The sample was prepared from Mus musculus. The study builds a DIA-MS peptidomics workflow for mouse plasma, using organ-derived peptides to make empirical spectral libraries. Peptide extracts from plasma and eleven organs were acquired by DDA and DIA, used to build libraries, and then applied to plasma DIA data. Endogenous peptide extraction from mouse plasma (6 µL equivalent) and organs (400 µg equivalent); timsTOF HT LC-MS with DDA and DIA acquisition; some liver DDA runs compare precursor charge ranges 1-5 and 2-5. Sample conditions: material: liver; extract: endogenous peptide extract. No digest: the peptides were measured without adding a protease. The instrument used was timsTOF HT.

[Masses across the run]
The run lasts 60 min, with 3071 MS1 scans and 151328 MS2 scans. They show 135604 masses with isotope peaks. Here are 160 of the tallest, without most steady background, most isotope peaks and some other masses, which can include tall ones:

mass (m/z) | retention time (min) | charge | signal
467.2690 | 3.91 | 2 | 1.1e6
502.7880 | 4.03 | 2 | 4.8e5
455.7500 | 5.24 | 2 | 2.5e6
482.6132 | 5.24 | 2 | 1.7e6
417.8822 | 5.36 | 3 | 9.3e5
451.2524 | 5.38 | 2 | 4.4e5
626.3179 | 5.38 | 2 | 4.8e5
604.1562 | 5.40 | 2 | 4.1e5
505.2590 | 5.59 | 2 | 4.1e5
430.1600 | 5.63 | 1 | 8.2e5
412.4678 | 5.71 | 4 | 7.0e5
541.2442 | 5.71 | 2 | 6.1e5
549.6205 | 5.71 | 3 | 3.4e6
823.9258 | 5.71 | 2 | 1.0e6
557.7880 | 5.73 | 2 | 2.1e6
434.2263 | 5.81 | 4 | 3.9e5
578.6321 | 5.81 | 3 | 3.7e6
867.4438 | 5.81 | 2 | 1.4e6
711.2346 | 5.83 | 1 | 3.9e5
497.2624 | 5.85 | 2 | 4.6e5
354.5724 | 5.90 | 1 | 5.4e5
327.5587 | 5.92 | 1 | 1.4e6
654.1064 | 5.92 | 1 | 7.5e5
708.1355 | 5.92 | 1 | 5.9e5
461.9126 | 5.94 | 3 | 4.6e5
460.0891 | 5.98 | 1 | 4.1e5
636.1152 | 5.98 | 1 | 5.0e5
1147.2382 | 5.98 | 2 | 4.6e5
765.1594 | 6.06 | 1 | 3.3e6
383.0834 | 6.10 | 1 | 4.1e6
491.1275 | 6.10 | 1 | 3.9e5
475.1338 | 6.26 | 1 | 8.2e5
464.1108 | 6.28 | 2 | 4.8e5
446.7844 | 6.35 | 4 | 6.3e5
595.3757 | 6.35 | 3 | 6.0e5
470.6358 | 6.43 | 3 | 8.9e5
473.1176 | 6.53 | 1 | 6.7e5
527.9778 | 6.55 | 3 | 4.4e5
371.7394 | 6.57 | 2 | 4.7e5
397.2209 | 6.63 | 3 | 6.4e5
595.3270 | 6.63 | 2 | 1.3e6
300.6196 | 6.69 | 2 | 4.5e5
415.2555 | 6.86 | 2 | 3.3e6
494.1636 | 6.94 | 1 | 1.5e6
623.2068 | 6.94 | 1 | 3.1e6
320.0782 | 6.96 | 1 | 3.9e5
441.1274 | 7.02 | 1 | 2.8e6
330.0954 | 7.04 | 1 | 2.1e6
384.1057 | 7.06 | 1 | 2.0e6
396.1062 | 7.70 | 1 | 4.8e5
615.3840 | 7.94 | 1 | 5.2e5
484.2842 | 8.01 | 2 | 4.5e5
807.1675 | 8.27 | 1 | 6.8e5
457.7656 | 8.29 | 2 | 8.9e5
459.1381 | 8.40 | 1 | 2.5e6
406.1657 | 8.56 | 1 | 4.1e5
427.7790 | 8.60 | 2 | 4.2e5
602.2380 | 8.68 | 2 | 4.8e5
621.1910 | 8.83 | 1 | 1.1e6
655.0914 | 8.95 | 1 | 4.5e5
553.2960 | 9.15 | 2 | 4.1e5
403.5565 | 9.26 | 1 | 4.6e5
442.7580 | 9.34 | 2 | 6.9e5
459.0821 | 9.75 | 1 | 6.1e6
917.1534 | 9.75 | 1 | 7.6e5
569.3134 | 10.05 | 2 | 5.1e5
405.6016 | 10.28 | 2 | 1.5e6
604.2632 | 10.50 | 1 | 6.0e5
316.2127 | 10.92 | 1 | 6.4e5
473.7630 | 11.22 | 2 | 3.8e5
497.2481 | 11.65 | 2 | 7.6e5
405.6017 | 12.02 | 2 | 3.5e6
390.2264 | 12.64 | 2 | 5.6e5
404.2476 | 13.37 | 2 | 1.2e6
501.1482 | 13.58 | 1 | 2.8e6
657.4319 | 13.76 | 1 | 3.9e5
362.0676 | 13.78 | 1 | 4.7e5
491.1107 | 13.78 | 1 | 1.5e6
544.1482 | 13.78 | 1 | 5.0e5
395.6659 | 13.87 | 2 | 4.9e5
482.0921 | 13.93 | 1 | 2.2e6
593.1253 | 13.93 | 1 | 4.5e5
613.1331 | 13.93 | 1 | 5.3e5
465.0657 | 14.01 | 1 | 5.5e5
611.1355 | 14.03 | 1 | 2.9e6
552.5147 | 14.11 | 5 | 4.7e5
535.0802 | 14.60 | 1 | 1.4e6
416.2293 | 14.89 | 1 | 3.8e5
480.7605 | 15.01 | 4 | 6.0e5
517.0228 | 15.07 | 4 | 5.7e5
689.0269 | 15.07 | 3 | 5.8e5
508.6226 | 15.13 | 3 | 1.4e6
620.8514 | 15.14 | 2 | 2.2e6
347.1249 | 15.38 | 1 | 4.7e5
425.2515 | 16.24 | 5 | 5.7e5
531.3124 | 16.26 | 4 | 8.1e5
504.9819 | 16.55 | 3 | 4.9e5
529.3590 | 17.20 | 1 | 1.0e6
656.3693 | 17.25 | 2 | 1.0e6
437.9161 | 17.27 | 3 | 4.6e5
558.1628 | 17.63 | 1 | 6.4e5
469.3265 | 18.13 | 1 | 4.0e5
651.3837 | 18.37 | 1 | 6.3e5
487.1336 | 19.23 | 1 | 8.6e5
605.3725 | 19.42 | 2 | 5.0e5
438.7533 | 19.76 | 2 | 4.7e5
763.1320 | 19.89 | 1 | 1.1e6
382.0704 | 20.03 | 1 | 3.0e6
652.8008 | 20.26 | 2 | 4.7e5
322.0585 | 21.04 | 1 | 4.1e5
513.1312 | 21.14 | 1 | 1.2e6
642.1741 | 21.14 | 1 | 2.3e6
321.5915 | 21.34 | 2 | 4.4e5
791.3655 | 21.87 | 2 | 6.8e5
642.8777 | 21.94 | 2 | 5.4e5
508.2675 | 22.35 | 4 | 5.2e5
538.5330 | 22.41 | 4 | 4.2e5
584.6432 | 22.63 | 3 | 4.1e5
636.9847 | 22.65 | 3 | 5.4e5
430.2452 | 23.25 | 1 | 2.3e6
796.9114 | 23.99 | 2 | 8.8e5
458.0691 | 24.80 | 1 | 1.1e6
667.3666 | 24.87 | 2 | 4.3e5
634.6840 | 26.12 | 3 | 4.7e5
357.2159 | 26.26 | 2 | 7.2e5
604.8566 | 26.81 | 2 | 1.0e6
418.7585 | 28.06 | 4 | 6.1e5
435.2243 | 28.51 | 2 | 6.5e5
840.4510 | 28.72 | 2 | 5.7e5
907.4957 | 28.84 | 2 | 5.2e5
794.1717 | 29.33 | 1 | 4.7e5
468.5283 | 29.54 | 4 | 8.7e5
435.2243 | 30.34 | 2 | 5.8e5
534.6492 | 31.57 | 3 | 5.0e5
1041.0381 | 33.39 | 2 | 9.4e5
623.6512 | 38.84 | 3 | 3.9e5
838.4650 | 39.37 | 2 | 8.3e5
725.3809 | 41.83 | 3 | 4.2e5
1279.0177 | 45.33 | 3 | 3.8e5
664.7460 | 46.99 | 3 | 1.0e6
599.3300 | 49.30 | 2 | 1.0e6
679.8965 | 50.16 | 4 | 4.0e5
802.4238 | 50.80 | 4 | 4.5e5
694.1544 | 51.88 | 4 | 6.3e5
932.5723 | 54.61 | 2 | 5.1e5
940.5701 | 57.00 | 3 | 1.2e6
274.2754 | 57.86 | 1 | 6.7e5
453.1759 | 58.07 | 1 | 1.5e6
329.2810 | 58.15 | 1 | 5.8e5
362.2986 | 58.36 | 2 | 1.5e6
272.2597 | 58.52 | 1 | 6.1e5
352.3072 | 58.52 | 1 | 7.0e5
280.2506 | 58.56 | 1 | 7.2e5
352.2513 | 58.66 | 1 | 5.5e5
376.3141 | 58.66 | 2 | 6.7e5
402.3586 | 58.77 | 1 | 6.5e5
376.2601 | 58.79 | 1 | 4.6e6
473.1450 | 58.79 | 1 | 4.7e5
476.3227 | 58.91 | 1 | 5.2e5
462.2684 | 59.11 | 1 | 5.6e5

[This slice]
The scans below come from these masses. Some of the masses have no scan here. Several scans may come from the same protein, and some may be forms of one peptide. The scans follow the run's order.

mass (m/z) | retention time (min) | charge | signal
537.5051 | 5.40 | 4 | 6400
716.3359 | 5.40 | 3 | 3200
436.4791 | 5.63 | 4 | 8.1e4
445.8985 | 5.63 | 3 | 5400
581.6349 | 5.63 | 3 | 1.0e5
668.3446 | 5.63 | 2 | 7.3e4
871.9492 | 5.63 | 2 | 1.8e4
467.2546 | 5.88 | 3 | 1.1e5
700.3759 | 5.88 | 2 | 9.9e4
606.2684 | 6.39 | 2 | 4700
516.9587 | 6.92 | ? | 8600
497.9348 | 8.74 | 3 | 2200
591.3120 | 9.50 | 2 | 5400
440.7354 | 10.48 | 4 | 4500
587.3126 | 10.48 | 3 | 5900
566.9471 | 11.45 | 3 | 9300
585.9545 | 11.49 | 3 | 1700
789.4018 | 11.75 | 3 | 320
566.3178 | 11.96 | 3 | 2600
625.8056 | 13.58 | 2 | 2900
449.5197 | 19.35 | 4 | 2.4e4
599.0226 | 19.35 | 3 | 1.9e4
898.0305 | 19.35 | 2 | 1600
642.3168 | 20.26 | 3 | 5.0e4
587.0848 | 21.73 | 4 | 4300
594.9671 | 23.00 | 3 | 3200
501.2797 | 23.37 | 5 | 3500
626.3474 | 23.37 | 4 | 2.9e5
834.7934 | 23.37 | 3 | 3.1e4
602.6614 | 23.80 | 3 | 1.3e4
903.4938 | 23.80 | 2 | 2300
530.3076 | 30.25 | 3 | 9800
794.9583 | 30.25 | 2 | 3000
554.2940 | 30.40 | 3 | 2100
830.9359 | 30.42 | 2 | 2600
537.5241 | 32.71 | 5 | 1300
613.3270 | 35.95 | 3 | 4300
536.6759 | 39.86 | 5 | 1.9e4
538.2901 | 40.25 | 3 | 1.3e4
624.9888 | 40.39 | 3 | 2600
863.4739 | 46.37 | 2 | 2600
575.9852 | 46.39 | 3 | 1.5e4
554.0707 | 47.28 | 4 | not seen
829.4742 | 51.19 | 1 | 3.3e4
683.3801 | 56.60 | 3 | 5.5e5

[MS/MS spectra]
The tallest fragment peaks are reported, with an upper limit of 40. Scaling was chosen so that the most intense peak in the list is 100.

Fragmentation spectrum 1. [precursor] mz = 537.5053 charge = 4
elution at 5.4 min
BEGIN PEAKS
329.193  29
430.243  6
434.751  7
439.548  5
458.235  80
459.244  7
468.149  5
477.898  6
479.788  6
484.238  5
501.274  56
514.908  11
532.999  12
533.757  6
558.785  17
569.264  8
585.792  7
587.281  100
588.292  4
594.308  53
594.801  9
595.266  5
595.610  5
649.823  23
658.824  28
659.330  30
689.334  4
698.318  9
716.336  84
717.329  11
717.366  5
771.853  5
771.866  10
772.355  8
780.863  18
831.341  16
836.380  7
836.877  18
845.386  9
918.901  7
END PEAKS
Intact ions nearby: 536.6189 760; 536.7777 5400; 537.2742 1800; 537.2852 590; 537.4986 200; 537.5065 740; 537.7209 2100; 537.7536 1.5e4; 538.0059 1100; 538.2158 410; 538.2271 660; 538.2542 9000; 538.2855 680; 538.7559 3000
Ions assigned: [(558.785, "y_9++"), (658.824, "y_11++ +TV"), (780.863, "y_13++ +ED"), (845.386, "y_14++ +E"), (458.235, "b_4"), (587.281, "b_5 +E"), (716.336, "b_6 +E"), (831.341, "b_7 +D"), (649.823, "y_11-H2O++"), (771.866, "y_13-H2O++"), (772.355, "y_13-NH3++"), (836.380, "y_14-H2O++"), (836.877, "y_14-NH3++"), (569.264, "b_5-H2O"), (698.318, "b_6-H2O"), (430.243, "a_4"), (532.999, "parent-H2O++++"), (659.330, "y_11++ 13C")]
Peptide candidates:
#1 VLMNEEDTVHSNLNYIQQ (confidence 90%)

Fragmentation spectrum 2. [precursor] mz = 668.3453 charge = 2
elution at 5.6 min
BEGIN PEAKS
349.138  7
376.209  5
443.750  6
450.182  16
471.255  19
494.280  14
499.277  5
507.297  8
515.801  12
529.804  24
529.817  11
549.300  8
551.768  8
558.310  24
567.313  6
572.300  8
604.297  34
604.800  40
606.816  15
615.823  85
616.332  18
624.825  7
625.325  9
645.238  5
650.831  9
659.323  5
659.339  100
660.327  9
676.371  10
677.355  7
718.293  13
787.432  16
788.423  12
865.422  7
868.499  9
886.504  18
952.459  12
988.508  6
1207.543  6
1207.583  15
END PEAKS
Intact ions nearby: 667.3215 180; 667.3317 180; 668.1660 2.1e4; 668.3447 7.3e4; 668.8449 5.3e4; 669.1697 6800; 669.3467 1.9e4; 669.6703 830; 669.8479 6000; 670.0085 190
Ions assigned: [(349.138, "y_4"), (450.182, "y_5 +T"), (677.355, "y_7 +KV"), (865.422, "y_9 +TS"), (952.459, "y_10 +S"), (1207.583, "y_13 +PSA"), (604.297, "y_13++"), (471.255, "b_5"), (572.300, "b_6 +T"), (659.339, "b_7 +S"), (787.432, "b_8 +K"), (886.504, "b_9 +V"), (443.750, "b_9++"), (494.280, "b_10++ +T"), (529.804, "b_11++ +A"), (558.310, "b_12++ +G"), (615.823, "b_13++ +D"), (660.327, "y_7-NH3"), (868.499, "b_9-H2O"), (549.300, "b_12-H2O++"), (606.816, "b_13-H2O++"), (604.800, "y_13++ 13C")]
Peptide candidates:
#1 KPSASTSKVTAGDS (confidence 99%)

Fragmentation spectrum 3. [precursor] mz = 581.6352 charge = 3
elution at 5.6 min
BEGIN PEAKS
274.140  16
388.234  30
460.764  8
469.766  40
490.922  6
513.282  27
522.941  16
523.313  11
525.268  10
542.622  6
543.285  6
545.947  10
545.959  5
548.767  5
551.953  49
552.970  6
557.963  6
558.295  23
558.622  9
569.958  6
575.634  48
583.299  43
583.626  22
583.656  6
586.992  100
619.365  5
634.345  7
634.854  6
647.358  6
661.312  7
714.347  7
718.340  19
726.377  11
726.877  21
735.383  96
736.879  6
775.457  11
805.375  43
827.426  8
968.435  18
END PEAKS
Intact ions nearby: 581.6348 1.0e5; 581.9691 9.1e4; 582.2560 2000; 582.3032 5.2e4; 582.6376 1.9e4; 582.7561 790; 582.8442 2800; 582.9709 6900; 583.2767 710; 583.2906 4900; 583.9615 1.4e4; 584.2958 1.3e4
Ions assigned: [(274.140, "y_3 +PSA"), (661.312, "y_7"), (718.340, "y_8 +G"), (805.375, "y_9 +S"), (968.435, "y_10 +Y"), (548.767, "y_11++ +K"), (726.377, "y_14++ +RKA"), (647.358, "b_6"), (775.457, "b_7 +K"), (388.234, "b_7++"), (469.766, "b_8++ +Y"), (513.282, "b_9++ +S"), (634.345, "b_12++ +GGK"), (735.383, "b_14++ +SD"), (827.426, "b_16++ +PS"), (460.764, "b_8-H2O++"), (726.877, "b_14-NH3++"), (619.365, "a_6"), (575.634, "parent-H2O+++")]
Peptide candidates:
#1 SGFRKAKYSGGKSDPSA (confidence 99%)

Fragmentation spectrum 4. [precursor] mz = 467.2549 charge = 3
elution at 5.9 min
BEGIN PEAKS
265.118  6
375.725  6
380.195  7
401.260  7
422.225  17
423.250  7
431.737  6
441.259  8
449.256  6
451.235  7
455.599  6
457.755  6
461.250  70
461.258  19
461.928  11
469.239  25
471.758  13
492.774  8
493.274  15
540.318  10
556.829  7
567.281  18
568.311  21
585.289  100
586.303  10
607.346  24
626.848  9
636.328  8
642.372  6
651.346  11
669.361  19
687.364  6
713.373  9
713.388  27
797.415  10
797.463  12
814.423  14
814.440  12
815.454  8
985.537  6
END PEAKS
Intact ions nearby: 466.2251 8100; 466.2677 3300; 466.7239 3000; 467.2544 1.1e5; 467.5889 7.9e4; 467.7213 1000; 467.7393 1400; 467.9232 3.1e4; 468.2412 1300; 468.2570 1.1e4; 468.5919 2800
Ions assigned: [(422.225, "y_4"), (585.289, "y_5 +Y"), (713.388, "y_6 +K"), (814.423, "y_7 +T"), (492.774, "y_9++ +AV"), (556.829, "y_10++ +K"), (607.346, "y_11++ +T"), (687.364, "b_7"), (815.454, "b_8 +K"), (567.281, "y_5-H2O"), (797.415, "y_7-NH3"), (626.848, "y_12-H2O++"), (469.239, "b_5-H2O"), (568.311, "b_6-H2O"), (669.361, "b_7-H2O"), (797.463, "b_8-H2O"), (461.250, "parent-H2O+++"), (265.118, "int YT")]
Peptide candidates:
#1 EGTKAVTKYTSSK (confidence 99%)

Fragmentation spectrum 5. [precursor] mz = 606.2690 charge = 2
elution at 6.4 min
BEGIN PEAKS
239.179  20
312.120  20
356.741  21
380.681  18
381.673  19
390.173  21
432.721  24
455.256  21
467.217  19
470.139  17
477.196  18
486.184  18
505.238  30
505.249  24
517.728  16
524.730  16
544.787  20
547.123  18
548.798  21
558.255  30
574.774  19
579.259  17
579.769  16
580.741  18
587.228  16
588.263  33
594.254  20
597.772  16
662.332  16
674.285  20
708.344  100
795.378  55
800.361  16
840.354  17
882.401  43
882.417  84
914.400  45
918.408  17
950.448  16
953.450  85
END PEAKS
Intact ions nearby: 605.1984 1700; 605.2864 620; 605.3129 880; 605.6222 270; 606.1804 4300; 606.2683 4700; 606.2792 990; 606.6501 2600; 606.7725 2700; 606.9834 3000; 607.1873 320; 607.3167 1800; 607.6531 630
Ions assigned: [(708.344, "y_6"), (795.378, "y_7 +S"), (882.401, "y_8 +S"), (953.450, "y_9 +A"), (312.120, "b_3-H2O"), (486.184, "b_5-H2O"), (587.228, "b_6-H2O"), (800.361, "b_8-H2O"), (914.400, "b_9-H2O")]
Peptide candidates:
#1 EEASSTGRNFN (confidence 90%)

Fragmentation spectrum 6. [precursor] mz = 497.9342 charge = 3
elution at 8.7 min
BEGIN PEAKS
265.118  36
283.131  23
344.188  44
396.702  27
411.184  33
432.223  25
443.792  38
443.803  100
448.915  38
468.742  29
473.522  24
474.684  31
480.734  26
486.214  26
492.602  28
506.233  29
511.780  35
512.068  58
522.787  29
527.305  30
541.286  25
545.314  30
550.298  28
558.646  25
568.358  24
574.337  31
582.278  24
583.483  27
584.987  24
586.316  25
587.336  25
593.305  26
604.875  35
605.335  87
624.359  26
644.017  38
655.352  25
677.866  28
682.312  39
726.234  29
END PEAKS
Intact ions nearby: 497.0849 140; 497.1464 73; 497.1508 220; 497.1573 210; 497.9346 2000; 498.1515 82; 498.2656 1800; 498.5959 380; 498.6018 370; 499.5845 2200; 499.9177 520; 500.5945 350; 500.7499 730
Ions assigned: [(283.131, "y_2 +YT"), (677.866, "y_13++"), (682.312, "b_7"), (541.286, "b_11++"), (605.335, "b_12++ +K"), (265.118, "y_2-H2O"), (506.233, "b_5-H2O"), (396.702, "b_8-H2O++"), (432.223, "b_9-H2O++")]
Peptide candidates:
#1 HAVSEGTKAVTKYT (confidence 90%)

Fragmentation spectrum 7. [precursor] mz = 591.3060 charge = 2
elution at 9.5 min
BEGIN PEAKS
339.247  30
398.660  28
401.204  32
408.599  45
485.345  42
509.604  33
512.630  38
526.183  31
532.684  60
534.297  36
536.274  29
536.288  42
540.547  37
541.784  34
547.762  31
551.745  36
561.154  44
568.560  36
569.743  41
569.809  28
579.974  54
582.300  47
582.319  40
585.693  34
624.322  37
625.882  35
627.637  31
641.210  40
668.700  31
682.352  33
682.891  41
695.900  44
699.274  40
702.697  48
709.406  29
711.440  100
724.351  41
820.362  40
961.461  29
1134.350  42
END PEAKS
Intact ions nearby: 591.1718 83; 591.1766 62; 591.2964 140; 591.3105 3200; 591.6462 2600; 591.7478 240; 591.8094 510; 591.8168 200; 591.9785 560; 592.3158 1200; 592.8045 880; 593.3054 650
Ions assigned: [(485.345, "y_4"), (711.440, "y_6 +PE"), (582.300, "parent-H2O++")]
Peptide candidates:
#1 DPEEPEPKKI (confidence 50%)

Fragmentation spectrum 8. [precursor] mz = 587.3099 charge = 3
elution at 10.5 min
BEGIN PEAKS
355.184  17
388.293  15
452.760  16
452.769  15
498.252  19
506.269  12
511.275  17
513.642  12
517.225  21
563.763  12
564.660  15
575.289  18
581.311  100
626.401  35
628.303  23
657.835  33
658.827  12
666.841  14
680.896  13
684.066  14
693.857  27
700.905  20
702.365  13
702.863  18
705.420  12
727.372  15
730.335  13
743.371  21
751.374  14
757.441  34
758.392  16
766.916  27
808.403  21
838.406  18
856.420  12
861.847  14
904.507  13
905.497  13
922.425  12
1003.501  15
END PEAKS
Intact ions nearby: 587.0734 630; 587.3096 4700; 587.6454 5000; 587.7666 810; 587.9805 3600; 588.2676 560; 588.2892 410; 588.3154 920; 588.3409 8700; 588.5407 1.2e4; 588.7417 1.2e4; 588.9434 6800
Ions assigned: [(388.293, "y_3 +KLK"), (626.401, "y_5 +TH"), (757.441, "y_6 +M"), (904.507, "y_7 +F"), (452.760, "y_7++"), (666.841, "y_11++"), (702.365, "y_12++ +A"), (511.275, "y_13+++ +K"), (727.372, "b_7"), (856.420, "b_8 +E"), (1003.501, "b_9 +F"), (657.835, "y_11-H2O++"), (693.857, "y_12-NH3++"), (355.184, "b_7-H2O++"), (838.406, "b_8-H2O"), (581.311, "parent-H2O+++"), (498.252, "int MTHK"), (517.225, "int FMTH"), (702.863, "y_12++ 13C")]
Peptide candidates:
#1 EVKAQNGEFMTHKLK (confidence 99%)

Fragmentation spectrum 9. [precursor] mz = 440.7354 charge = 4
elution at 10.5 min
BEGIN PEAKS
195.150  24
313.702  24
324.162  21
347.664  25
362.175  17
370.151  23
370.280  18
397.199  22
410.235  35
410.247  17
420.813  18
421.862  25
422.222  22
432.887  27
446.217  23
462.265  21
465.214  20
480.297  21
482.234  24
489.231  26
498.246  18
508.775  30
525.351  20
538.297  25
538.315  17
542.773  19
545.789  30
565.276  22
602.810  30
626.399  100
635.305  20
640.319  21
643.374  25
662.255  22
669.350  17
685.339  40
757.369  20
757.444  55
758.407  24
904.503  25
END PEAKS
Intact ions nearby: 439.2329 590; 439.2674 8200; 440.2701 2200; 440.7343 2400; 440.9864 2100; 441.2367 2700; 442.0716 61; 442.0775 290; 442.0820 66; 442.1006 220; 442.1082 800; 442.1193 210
The same neutral mass as scan 8, in a different charge state and at about the same time. The peaks in common include that scan's y_5, y_6 and y_7.
Ions assigned: [(525.351, "y_4"), (626.399, "y_5 +T"), (313.702, "y_5++"), (757.444, "y_6 +M"), (904.503, "y_7 +F"), (545.789, "y_9++ +GE"), (602.810, "y_10++ +N"), (370.280, "y_3-H2O"), (538.297, "b_5-H2O"), (480.297, "int THKL"), (498.246, "int MTHK")]
Peptide candidates:
#1 EVKAQNGEFMTHKLK (confidence 90%)

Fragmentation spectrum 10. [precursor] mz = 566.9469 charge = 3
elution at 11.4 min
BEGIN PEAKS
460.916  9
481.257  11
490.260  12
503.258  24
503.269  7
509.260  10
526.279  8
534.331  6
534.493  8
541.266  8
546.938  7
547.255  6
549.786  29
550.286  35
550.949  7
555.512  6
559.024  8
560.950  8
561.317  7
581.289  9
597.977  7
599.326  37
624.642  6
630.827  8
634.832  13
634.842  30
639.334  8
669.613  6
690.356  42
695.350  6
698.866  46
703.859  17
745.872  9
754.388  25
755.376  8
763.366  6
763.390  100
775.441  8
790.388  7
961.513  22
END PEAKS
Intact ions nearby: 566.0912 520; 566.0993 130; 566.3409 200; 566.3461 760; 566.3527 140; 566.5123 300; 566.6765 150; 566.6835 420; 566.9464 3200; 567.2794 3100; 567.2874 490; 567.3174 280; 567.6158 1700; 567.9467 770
Ions assigned: [(775.441, "y_7"), (961.513, "y_9 +GE"), (481.257, "y_9++"), (549.786, "y_10++ +H"), (599.326, "y_11++ +V"), (634.842, "y_12++ +A"), (698.866, "y_13++ +Q"), (763.390, "y_14++ +E"), (509.260, "y_14+++"), (790.388, "b_14++"), (541.266, "y_10-NH3++"), (690.356, "y_13-NH3++"), (754.388, "y_14-H2O++"), (560.950, "parent-H2O+++"), (550.286, "y_10++ 13C")]
Peptide candidates:
#1 (ac)-MEQAVHGESKRGQVT (confidence 99%)

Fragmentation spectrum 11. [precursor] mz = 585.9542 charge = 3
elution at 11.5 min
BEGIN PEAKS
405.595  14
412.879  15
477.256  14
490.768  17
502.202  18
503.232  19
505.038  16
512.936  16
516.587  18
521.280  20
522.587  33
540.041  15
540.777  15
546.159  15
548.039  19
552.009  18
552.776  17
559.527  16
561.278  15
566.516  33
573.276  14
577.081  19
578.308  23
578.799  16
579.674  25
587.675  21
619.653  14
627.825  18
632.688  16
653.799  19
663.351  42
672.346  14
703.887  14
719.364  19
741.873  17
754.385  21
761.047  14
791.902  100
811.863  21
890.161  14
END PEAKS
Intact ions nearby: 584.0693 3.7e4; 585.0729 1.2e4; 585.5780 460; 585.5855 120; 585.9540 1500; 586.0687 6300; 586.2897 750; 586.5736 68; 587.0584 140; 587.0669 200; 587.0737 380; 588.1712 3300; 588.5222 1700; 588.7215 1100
Relative to scan 10, the neutral mass is about 57.02 Da heavier. Shifted by that mass, divided by the ion's charge: that scan's y_10++ to 578.308 (y_11++ here), y_11++ to 627.825 (y_12++ here), y_12++ to 663.351 (y_13++ here), y_14++ to 791.902 (y_15++ here).
Ions assigned: [(578.308, "y_11++"), (627.825, "y_12++ +V"), (663.351, "y_13++ +A"), (791.902, "y_15++ +EQ"), (502.202, "b_4")]
Peptide candidates:
#1 (ac)-MEQAVHGESKRGQVTG (confidence 90%)

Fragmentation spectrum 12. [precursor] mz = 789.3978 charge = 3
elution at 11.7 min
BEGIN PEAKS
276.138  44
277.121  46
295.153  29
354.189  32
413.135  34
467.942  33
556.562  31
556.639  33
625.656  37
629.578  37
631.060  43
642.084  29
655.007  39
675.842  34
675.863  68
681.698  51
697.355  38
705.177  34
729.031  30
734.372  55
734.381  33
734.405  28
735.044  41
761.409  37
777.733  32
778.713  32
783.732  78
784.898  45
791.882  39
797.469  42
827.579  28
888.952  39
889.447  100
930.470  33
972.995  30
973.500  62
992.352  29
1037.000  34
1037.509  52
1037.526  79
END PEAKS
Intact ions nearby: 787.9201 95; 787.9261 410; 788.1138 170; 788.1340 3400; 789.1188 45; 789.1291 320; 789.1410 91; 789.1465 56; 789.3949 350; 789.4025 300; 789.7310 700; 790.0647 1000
Ions assigned: [(784.898, "y_17++"), (675.842, "b_13++"), (888.952, "b_19++"), (972.995, "b_21++ +PA"), (1037.000, "b_22++ +Q"), (277.121, "y_2-NH3"), (783.732, "parent-NH3+++"), (973.500, "b_21++ 13C"), (1037.509, "b_22++ 13C")]
Peptide candidates:
#1 SVQHMKSQAKPGAPGGTGGPAQQF (confidence 60%)

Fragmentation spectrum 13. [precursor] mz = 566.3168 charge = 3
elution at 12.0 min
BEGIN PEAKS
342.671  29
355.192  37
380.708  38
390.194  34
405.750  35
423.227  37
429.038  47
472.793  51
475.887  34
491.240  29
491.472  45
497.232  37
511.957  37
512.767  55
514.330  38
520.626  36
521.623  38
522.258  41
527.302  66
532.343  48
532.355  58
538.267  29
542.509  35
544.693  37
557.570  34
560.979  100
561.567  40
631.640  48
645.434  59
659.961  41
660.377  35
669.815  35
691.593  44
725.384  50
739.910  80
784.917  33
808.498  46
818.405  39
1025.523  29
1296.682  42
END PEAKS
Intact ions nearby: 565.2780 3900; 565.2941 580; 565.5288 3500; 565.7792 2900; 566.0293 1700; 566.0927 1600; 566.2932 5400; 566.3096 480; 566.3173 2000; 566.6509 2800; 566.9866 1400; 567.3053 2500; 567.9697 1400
Ions assigned: [(532.343, "y_5"), (645.434, "y_6 +L"), (808.498, "y_7 +Y"), (784.917, "y_14++"), (818.405, "b_7"), (739.910, "b_13++"), (514.330, "y_5-H2O")]
Peptide candidates:
#1 KMKETAEAYLGKKVT (confidence 90%)

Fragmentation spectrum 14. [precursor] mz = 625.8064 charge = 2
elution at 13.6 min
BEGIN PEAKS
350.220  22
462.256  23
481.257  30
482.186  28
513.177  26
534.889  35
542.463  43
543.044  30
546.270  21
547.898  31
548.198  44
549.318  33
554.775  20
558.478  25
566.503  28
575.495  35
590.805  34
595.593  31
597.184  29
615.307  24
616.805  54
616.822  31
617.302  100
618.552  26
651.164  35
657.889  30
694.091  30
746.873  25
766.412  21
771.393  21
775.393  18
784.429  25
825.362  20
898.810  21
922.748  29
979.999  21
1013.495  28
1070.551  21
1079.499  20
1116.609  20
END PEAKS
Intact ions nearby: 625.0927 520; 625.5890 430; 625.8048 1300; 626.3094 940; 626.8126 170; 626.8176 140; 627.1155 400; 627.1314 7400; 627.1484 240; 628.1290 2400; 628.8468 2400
Ions assigned: [(616.805, "parent-H2O++"), (617.302, "parent-NH3++")]
Peptide candidates:
#1 HTFEEPTYVK (confidence 60%)

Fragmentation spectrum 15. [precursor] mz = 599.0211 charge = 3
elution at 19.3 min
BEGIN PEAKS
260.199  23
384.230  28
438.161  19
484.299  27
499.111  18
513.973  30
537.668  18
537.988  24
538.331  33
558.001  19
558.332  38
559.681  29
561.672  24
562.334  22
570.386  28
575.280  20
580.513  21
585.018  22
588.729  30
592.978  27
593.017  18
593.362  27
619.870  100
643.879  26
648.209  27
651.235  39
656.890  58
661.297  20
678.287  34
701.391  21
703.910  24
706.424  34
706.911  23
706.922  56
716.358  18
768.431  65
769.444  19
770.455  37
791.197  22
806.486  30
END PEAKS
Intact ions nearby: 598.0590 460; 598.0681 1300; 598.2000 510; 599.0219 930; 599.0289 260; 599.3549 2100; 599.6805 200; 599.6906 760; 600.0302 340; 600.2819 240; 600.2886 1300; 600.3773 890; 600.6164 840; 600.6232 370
Ions assigned: [(260.199, "y_2 +LK"), (656.890, "y_12++"), (706.424, "y_13++ +V"), (770.455, "y_14++ +K"), (384.230, "b_4"), (619.870, "b_12++"), (703.910, "b_14++ +PA"), (768.431, "b_15++ +E"), (593.017, "parent-H2O+++"), (706.922, "y_13++ 13C")]
Peptide candidates:
#1 (ac)-AAAKVALTKRADPAELK (confidence 90%)

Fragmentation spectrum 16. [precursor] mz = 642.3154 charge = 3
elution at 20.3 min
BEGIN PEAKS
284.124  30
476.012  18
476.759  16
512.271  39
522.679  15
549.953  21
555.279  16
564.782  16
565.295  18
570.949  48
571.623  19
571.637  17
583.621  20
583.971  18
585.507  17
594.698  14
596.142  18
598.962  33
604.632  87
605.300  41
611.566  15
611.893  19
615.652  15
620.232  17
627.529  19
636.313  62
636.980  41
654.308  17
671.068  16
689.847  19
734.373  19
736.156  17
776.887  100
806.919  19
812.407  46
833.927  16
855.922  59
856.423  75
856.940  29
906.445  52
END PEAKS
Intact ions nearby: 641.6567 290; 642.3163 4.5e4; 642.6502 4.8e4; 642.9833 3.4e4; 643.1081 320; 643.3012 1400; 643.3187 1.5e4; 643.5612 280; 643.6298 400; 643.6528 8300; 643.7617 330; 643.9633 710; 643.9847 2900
Ions assigned: [(564.782, "y_9++"), (689.847, "y_11++ +HL"), (776.887, "y_13++ +SS"), (812.407, "y_14++ +A"), (855.922, "y_15++ +S"), (570.949, "y_15+++"), (906.445, "y_16++ +T"), (604.632, "y_16+++"), (806.919, "b_15++"), (284.124, "b_3-H2O"), (636.313, "parent-H2O+++"), (856.423, "y_15++ 13C")]
Peptide candidates:
#1 (ac)-ATSASSHLNKGIKQM(ox)YM (confidence 75%)
#2 (ac)-ATSASSHLNKGIKQMYM(ox) (confidence 15%)
The doubt is over which residue is modified.

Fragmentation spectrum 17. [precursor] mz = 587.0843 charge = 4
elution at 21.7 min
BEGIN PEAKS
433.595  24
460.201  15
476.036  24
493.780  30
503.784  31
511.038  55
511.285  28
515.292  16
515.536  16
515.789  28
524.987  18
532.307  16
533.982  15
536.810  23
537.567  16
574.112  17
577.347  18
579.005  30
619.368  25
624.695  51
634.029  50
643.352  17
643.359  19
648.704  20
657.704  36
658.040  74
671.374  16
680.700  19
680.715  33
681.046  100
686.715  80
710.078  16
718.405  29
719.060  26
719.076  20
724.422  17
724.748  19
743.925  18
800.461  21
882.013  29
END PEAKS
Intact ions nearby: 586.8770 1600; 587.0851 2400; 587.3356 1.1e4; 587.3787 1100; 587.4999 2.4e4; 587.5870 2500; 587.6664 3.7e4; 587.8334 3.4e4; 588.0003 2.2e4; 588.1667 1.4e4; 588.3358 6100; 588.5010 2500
Ions assigned: [(515.292, "y_10++"), (577.347, "b_10++"), (743.925, "b_13++ +YGL"), (800.461, "b_14++ +I"), (533.982, "b_14+++"), (882.013, "b_15++ +Y"), (634.029, "b_16+++ +H"), (657.704, "b_17+++ +A"), (686.715, "b_18+++ +S"), (658.040, "b_17+++ 13C")]
Peptide candidates:
#1 ALKSRRDTPKYGLIYHASLVG (confidence 90%)

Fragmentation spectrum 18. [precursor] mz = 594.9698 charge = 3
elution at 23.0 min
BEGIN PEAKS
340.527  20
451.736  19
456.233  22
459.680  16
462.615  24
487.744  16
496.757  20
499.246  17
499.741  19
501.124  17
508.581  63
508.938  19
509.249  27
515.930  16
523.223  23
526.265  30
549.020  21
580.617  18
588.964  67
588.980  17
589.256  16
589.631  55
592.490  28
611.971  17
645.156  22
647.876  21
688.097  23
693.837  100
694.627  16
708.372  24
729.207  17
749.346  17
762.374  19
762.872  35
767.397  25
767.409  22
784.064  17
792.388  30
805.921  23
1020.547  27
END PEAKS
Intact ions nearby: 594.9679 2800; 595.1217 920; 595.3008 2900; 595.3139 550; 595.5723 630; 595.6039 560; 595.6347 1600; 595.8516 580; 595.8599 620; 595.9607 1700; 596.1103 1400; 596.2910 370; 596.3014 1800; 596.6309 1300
Ions assigned: [(526.265, "y_4"), (767.409, "y_6 +QL"), (508.938, "y_12+++"), (792.388, "b_6"), (693.837, "b_11++"), (762.374, "b_12++ +H"), (487.744, "y_8-NH3++"), (456.233, "b_7-H2O++"), (499.741, "b_8-H2O++"), (588.964, "parent-H2O+++"), (762.872, "b_12++ 13C")]
Peptide candidates:
#1 (ac)-TDRYTIHSQLEHLQ (confidence 90%)

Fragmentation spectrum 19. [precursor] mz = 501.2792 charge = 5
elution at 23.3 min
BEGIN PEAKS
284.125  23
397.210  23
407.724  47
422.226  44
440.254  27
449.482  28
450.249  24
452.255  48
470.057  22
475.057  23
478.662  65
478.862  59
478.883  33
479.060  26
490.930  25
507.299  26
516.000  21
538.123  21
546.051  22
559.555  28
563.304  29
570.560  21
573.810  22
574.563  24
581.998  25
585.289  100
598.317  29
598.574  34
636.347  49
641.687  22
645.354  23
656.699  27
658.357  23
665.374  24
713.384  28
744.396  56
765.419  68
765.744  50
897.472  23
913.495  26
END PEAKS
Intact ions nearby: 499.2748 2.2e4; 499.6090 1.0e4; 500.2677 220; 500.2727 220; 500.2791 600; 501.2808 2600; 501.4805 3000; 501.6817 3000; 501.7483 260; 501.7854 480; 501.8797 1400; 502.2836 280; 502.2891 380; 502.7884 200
Against scan 4, this peptide measures about 1102.62 Da heavier. Shared peaks include scan 4's y_4, y_5 and y_6.
Ions assigned: [(422.226, "y_4"), (585.289, "y_5 +Y"), (713.384, "y_6 +K"), (407.724, "y_7++ +T"), (913.495, "y_8 +V"), (897.472, "y_17++"), (478.662, "y_23^5"), (397.210, "b_4"), (645.354, "b_13++"), (636.347, "b_13-H2O++"), (284.125, "int PGE"), (478.862, "y_23^5 13C"), (479.060, "y_23^5 13C2")]
Peptide candidates:
#1 LPGELAKHAVSEGTKAVTKYTSSK (confidence 90%)

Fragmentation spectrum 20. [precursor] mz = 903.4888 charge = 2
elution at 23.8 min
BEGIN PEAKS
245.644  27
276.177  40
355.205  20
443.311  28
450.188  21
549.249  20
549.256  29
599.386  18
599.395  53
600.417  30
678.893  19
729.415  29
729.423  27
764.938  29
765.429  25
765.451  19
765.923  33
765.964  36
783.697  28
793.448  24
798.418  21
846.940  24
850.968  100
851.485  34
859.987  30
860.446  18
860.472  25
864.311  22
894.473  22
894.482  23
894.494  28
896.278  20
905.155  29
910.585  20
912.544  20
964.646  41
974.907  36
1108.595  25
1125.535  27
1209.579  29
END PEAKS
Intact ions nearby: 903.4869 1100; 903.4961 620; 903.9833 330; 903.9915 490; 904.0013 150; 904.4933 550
Against scan 2, this peptide measures about 470.29 Da heavier. The peaks in common include scan 2's y_5. Moved by the same mass, divided by the ion's charge: that scan's b_9++ to 678.893 (b_13++ here), b_10++ to 729.423 (b_14++ here), b_11++ to 764.938 (b_15++ here), b_12++ to 793.448 (b_16++ here), b_13++ to 850.968 (b_17++ here).
Ions assigned: [(450.188, "y_5"), (549.249, "y_6 +V"), (798.418, "y_16++"), (846.940, "y_17++ +P"), (599.395, "b_5"), (678.893, "b_13++"), (729.423, "b_14++ +T"), (764.938, "b_15++ +A"), (793.448, "b_16++ +G"), (850.968, "b_17++ +D"), (765.451, "b_7-H2O"), (894.482, "parent-H2O++")]
Peptide candidates:
#1 LPLFKPSASTSKVTAGDS (confidence 99%)

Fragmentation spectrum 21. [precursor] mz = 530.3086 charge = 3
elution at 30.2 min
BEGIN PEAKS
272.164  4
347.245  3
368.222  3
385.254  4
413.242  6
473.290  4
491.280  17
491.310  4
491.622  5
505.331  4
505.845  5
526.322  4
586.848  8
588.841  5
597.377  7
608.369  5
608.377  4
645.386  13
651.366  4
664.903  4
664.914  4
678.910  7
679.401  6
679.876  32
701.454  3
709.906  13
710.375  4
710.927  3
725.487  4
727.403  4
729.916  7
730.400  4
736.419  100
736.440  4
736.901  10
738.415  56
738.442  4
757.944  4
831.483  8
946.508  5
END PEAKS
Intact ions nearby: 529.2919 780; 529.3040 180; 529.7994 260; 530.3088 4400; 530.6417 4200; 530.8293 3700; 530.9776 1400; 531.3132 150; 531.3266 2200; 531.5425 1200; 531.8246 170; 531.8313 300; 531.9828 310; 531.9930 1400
Ions assigned: [(588.841, "y_11++"), (645.386, "y_12++ +I"), (709.906, "y_13++ +E"), (738.415, "y_14++ +G"), (413.242, "b_4"), (526.322, "b_5 +I"), (597.377, "b_12++"), (678.910, "b_13++ +Y"), (736.419, "b_14++ +D"), (727.403, "b_14-H2O++"), (272.164, "a_3")]
Peptide candidates:
#1 IGEIIGKRGIVGYDV (confidence 99%)

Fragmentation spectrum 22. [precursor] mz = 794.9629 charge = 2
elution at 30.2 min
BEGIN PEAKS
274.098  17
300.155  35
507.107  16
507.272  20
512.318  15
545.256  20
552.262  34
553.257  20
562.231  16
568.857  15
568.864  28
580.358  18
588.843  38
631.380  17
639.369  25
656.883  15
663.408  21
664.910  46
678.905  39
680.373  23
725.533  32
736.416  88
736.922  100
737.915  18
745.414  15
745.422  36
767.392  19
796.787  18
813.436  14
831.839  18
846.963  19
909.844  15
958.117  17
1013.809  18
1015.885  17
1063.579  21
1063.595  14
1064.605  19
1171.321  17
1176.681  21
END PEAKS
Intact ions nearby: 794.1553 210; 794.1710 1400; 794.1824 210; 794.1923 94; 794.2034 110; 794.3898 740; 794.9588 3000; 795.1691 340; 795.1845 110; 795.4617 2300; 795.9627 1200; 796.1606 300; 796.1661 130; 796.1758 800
Same neutral mass as scan 21, in a different charge state and at about the same time. Shared peaks include that scan's b_13++, b_14++ and y_11++.
Ions assigned: [(552.262, "y_5"), (1063.595, "y_10"), (1176.681, "y_11 +I"), (588.843, "y_11++"), (300.155, "b_3 +IGE"), (568.864, "b_11++"), (678.905, "b_13++ +GY"), (736.416, "b_14++ +D"), (736.922, "b_14++ 13C"), (1064.605, "y_10 13C")]
Peptide candidates:
#1 IGEIIGKRGIVGYDV (confidence 99%)

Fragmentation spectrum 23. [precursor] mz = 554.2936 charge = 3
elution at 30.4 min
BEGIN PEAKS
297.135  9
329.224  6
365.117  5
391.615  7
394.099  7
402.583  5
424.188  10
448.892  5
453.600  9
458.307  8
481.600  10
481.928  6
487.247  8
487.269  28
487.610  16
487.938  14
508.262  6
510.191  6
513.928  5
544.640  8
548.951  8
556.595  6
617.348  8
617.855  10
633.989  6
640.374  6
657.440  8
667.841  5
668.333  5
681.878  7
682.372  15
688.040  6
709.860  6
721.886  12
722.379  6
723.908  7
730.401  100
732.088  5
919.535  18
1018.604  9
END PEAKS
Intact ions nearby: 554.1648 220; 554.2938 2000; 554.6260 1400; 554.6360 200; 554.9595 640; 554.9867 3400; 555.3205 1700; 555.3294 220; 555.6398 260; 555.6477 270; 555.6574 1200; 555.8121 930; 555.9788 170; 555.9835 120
Ions assigned: [(458.307, "y_4"), (657.440, "y_6 +AK"), (329.224, "y_6++"), (919.535, "y_8 +FD"), (1018.604, "y_9 +V"), (617.348, "y_11++ +NT"), (681.878, "y_12++ +E"), (730.401, "y_13++ +P"), (487.269, "y_13+++"), (721.886, "y_13-NH3++"), (617.855, "y_11++ 13C")]
Peptide candidates:
#1 SNPENTVFDAKRLIG (confidence 99%)

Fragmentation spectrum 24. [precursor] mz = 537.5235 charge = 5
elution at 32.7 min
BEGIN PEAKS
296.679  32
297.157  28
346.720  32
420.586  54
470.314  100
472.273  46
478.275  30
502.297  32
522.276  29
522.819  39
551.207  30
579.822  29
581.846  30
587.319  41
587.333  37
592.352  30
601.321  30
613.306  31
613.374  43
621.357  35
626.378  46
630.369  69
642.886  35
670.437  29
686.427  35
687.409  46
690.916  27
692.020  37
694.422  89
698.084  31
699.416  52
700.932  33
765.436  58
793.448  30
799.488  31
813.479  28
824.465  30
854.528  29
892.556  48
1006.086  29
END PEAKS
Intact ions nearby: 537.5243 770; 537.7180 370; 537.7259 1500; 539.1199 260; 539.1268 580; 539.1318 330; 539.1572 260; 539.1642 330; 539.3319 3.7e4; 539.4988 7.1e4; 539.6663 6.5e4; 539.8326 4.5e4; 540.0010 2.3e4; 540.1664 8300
Ions assigned: [(813.479, "y_7"), (642.886, "y_11++"), (699.416, "y_12++ +L"), (587.333, "b_9++"), (690.916, "y_12-NH3++")]
Peptide candidates:
#1 RYVDRQKLNLLETKLQLVQGIR (confidence 60%)

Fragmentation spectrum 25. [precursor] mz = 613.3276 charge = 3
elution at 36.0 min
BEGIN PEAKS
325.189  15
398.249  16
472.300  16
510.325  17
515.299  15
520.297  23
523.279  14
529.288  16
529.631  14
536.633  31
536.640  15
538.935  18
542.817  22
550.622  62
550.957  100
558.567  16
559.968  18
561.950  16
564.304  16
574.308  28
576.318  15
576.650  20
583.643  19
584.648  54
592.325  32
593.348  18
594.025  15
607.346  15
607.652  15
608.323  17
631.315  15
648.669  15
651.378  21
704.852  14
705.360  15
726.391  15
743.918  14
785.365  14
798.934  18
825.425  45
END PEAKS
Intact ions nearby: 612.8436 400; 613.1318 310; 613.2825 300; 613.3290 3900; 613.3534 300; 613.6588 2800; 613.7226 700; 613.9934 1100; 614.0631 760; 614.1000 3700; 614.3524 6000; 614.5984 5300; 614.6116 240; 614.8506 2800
Ions assigned: [(825.425, "b_14++"), (607.652, "parent-NH3+++")]
Peptide candidates:
#1 (ac)-AKFIRNFAEKAPSM(ox)VA (confidence 60%)

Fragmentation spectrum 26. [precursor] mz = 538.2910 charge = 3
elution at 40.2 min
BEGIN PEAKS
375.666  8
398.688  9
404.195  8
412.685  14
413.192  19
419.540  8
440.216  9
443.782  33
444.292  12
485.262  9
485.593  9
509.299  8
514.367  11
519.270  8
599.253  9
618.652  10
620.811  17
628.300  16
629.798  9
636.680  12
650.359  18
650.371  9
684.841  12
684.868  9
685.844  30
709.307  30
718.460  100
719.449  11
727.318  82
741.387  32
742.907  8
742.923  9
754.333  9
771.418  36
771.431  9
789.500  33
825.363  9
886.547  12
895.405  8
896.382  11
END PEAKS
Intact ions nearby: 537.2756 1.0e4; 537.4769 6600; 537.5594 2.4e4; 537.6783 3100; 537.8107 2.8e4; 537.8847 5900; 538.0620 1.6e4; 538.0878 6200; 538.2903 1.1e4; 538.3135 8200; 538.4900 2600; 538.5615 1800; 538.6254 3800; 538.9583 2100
Ions assigned: [(514.367, "y_4"), (718.460, "y_6 +GF"), (789.500, "y_7 +A"), (886.547, "y_8 +P"), (443.782, "y_8++"), (742.907, "y_13++"), (771.418, "y_14++ +G"), (727.318, "b_7"), (412.685, "b_8++ +P"), (895.405, "b_9 +A"), (628.300, "b_12++ +GFR"), (684.841, "b_13++ +L"), (741.387, "b_14++ +L"), (709.307, "b_7-H2O")]
Peptide candidates:
#1 AGWTHSSPAGFRLLL (confidence 99%)

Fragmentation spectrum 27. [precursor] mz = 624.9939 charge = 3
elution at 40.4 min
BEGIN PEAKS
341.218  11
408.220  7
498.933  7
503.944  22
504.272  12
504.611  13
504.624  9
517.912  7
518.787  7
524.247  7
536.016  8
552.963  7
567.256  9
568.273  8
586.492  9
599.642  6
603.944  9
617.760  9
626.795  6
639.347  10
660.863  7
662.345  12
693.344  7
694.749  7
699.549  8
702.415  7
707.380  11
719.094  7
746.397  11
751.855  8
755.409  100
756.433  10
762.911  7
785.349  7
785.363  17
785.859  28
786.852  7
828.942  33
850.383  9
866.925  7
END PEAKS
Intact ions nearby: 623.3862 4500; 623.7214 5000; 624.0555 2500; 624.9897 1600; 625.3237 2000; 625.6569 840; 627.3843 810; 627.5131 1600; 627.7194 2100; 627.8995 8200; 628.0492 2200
Ions assigned: [(341.218, "y_3 +PPK"), (662.345, "y_6 +GYT"), (755.409, "y_13++"), (503.944, "y_13+++"), (828.942, "y_14++ +F"), (552.963, "y_14+++"), (746.397, "y_13-H2O++")]
Peptide candidates:
#1 SEFPQISKFFGYTPPK (confidence 90%)

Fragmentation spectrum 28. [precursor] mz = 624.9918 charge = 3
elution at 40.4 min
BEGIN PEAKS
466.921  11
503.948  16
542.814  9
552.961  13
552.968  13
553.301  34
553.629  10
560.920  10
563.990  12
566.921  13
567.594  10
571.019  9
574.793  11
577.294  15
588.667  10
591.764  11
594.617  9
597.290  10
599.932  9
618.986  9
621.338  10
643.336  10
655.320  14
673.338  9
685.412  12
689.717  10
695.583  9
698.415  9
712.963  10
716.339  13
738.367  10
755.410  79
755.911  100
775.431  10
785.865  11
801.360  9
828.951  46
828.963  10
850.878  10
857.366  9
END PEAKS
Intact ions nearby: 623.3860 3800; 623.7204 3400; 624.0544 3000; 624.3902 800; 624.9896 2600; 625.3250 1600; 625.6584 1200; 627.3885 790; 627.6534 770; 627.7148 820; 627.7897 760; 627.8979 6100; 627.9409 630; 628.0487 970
The same precursor as scan 27 and at about the same time. Shared peaks include scan 27's y_13++, y_14++ and y_14+++.
Ions assigned: [(755.410, "y_13++"), (828.951, "y_14++ +F"), (552.961, "y_14+++"), (716.339, "b_12++"), (618.986, "parent-H2O+++"), (755.911, "y_13++ 13C")]
Peptide candidates:
#1 SEFPQISKFFGYTPPK (confidence 60%)

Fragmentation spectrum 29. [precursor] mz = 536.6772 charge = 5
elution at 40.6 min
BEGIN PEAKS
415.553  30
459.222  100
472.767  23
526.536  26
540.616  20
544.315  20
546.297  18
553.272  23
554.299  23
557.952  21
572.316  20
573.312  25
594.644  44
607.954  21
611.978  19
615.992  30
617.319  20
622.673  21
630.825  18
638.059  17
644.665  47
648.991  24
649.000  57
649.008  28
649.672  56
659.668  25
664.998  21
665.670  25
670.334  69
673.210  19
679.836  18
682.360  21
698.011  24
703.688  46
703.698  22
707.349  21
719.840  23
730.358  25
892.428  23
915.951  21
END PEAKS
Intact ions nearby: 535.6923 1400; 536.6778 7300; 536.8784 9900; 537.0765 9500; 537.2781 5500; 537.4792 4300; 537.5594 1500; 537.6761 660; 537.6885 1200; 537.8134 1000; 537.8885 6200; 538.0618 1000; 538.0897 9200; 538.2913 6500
Ions assigned: none made
Peptide candidates: none found

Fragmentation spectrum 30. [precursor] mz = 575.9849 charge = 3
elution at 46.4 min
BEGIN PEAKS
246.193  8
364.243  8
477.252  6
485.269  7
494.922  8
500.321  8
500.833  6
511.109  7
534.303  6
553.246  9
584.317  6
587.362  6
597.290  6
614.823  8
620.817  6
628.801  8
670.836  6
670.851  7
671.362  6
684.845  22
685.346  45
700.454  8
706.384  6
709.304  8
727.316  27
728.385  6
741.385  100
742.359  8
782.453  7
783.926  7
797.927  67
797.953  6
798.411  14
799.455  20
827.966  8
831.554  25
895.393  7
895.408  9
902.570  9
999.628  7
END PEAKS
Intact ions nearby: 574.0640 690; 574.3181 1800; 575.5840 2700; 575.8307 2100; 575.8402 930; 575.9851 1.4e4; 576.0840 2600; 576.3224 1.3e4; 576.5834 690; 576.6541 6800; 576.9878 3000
Compared with scan 26, this peptide measures about 113.08 Da heavier. The peaks in common include that scan's b_7, b_9, b_13++ and b_14++. Moved by the same mass, divided by the ion's charge: that scan's y_6 to 831.554 (y_7 here), y_7 to 902.570 (y_8 here), y_8 to 999.628 (y_9 here), y_8++ to 500.321 (y_9++ here), y_13++ to 799.455 (y_14++ here).
Ions assigned: [(831.554, "y_7"), (902.570, "y_8 +A"), (999.628, "y_9 +P"), (500.321, "y_9++"), (587.362, "y_11++ +SS"), (799.455, "y_14++ +WTH"), (827.966, "y_15++ +G"), (553.246, "b_5"), (727.316, "b_7 +SS"), (895.408, "b_9 +PA"), (684.845, "b_13++"), (741.385, "b_14++ +L"), (797.927, "b_15++ +L"), (709.304, "b_7-H2O")]
Peptide candidates:
#1 AGWTHSSPAGFRLLLL (confidence 99%)

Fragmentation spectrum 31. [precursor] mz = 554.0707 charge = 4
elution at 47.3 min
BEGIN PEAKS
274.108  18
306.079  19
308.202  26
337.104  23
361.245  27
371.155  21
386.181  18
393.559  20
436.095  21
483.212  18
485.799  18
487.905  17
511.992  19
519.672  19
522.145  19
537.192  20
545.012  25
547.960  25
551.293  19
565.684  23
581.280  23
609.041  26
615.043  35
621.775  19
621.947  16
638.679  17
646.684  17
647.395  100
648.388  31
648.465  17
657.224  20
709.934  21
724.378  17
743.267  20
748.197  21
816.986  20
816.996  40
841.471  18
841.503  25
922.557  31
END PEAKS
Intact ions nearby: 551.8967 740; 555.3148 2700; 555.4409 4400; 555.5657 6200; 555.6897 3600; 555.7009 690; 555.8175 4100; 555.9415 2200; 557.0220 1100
Ions assigned: [(709.934, "y_12++"), (816.986, "y_14++ +TL"), (615.043, "y_16+++ +PL"), (647.395, "y_17+++ +P"), (485.799, "y_17++++"), (274.108, "b_3 +SDA"), (371.155, "b_4 +P")]
Peptide candidates:
#1 SDAPPLTLDGIKDRVLYVLK (confidence 60%)

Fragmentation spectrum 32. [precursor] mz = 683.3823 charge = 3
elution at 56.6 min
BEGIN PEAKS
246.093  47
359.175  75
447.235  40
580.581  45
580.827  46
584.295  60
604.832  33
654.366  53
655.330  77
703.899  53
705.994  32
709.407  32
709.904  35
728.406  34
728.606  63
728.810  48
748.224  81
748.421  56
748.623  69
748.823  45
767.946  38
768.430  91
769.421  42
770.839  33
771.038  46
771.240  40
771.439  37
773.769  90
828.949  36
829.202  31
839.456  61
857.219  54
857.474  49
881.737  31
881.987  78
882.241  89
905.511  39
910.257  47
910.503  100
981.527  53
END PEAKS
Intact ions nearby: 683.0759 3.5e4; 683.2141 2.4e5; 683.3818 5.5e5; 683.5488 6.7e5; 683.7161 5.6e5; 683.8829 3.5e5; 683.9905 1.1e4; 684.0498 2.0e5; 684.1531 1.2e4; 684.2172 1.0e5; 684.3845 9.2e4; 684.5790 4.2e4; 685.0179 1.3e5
Ions assigned: [(839.456, "y_7"), (910.503, "y_8 +A"), (981.527, "y_9 +A"), (447.235, "y_8-NH3++")]
Peptide candidates:
#1 DNGIVLLGERAAKCRAYAK (confidence 60%)

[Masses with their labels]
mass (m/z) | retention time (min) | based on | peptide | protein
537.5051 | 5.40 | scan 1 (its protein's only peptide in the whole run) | VLMNEEDTVHSNLNYIQQ | Spata31f1b (rests on one peptide)
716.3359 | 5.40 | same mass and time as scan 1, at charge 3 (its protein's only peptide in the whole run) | VLMNEEDTVHSNLNYIQQ | Spata31f1b (rests on one peptide)
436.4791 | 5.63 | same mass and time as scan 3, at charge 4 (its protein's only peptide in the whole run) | SGFRKAKYSGGKSDPSA | Gclc (rests on one peptide)
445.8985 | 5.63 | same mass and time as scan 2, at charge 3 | KPSASTSKVTAGDS | Slc25a13
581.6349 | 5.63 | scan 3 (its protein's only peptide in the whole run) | SGFRKAKYSGGKSDPSA | Gclc (rests on one peptide)
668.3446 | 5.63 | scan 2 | KPSASTSKVTAGDS | Slc25a13
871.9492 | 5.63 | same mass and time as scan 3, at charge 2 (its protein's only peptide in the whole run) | SGFRKAKYSGGKSDPSA | Gclc (rests on one peptide)
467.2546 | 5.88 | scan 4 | EGTKAVTKYTSSK | H2bc4 (or a close relative)
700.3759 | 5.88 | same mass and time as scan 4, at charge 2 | EGTKAVTKYTSSK | H2bc4 (or a close relative)
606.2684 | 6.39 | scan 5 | EEASSTGRNFN | Mup11 (or a close relative)
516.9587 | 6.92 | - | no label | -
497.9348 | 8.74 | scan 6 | HAVSEGTKAVTKYT | H2bc4 (or a close relative)
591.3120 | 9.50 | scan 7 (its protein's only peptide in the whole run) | DPEEPEPKKI (only a guess) | Wdr3, if the peptide is right (rests on one peptide)
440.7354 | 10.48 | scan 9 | EVKAQNGEFMTHKLK | Cald1
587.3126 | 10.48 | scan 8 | EVKAQNGEFMTHKLK | Cald1
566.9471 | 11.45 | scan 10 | (ac)-MEQAVHGESKRGQVT | Nsdhl
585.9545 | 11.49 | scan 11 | (ac)-MEQAVHGESKRGQVTG | Nsdhl
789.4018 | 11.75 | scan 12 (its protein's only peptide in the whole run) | SVQHMKSQAKPGAPGGTGGPAQQF (uncertain) | Ephb4, if the peptide is right (rests on one peptide)
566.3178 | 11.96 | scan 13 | KMKETAEAYLGKKVT | Hspa5
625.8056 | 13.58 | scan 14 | HTFEEPTYVK (uncertain) | Mtco1, if the peptide is right
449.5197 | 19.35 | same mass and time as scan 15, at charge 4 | (ac)-AAAKVALTKRADPAELK | Slc25a13
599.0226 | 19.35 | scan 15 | (ac)-AAAKVALTKRADPAELK | Slc25a13
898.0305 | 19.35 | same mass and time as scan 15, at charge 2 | (ac)-AAAKVALTKRADPAELK | Slc25a13
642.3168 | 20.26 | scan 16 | (ac)-ATSASSHLNKGIKQM(ox)YM (site uncertain) | Glul
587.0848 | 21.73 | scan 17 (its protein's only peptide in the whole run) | ALKSRRDTPKYGLIYHASLVG | Nop58 (rests on one peptide)
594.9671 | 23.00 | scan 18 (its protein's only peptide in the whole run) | (ac)-TDRYTIHSQLEHLQ | Sf3b5 (rests on one peptide)
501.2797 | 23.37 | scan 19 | LPGELAKHAVSEGTKAVTKYTSSK | H2bc4 (or a close relative)
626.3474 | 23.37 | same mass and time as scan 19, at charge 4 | LPGELAKHAVSEGTKAVTKYTSSK | H2bc4 (or a close relative)
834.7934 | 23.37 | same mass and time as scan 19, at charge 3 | LPGELAKHAVSEGTKAVTKYTSSK | H2bc4 (or a close relative)
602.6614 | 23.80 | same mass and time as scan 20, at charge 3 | LPLFKPSASTSKVTAGDS | Slc25a13
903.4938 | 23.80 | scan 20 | LPLFKPSASTSKVTAGDS | Slc25a13
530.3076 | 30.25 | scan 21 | IGEIIGKRGIVGYDV | Atp5mg
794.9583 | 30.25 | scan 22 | IGEIIGKRGIVGYDV | Atp5mg
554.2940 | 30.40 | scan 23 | SNPENTVFDAKRLIG | Hspa5
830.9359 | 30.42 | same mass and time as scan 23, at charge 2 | SNPENTVFDAKRLIG | Hspa5
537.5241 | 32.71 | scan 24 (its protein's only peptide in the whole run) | RYVDRQKLNLLETKLQLVQGIR (uncertain) | Patl1, if the peptide is right (rests on one peptide)
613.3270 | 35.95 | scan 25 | (ac)-AKFIRNFAEKAPSM(ox)VA (uncertain) | Atp5mg, if the peptide is right
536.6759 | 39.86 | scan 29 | no label | -
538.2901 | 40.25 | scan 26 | AGWTHSSPAGFRLLL | Nudt19
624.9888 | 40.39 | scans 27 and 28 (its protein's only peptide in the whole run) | SEFPQISKFFGYTPPK | Hrg (rests on one peptide)
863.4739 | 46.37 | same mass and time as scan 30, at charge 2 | AGWTHSSPAGFRLLLL | Nudt19
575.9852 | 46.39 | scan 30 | AGWTHSSPAGFRLLLL | Nudt19
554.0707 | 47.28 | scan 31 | SDAPPLTLDGIKDRVLYVLK (uncertain) | Ndufab1, if the peptide is right
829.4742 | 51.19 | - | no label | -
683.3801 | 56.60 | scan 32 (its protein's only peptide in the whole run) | DNGIVLLGERAAKCRAYAK (uncertain) | Mtor, if the peptide is right (rests on one peptide)

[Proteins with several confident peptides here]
- Scans 2, 15 and 20: 3 peptides of Electrogenic aspartate/glutamate antiporter SLC25A13, mitochondrial (Slc25a13, Q9QXX4). These scans cover residues 2-18 and 659-676 of its 676 residues.
- Scans 4, 6 and 19: 3 peptides of Histone H2B type 1-C/E/G (H2bc4, Q6ZWY9). These scans cover residues 103-126 of its 126 residues. Each could also come from a close relative.
- Scans 10 and 11: 2 peptides of Sterol-4-alpha-carboxylate 3-dehydrogenase, decarboxylating (Nsdhl, Q9R1J0). These scans cover residues 1-16 of its 362 residues.
- Scans 13 and 23: 2 peptides of Endoplasmic reticulum chaperone BiP (Hspa5, P20029). These scans cover residues 87-101 and 153-167 of its 655 residues.
- Scans 26 and 30: 2 peptides of Acyl-coenzyme A diphosphatase NUDT19 (Nudt19, P11930). These scans cover residues 17-32 of its 357 residues.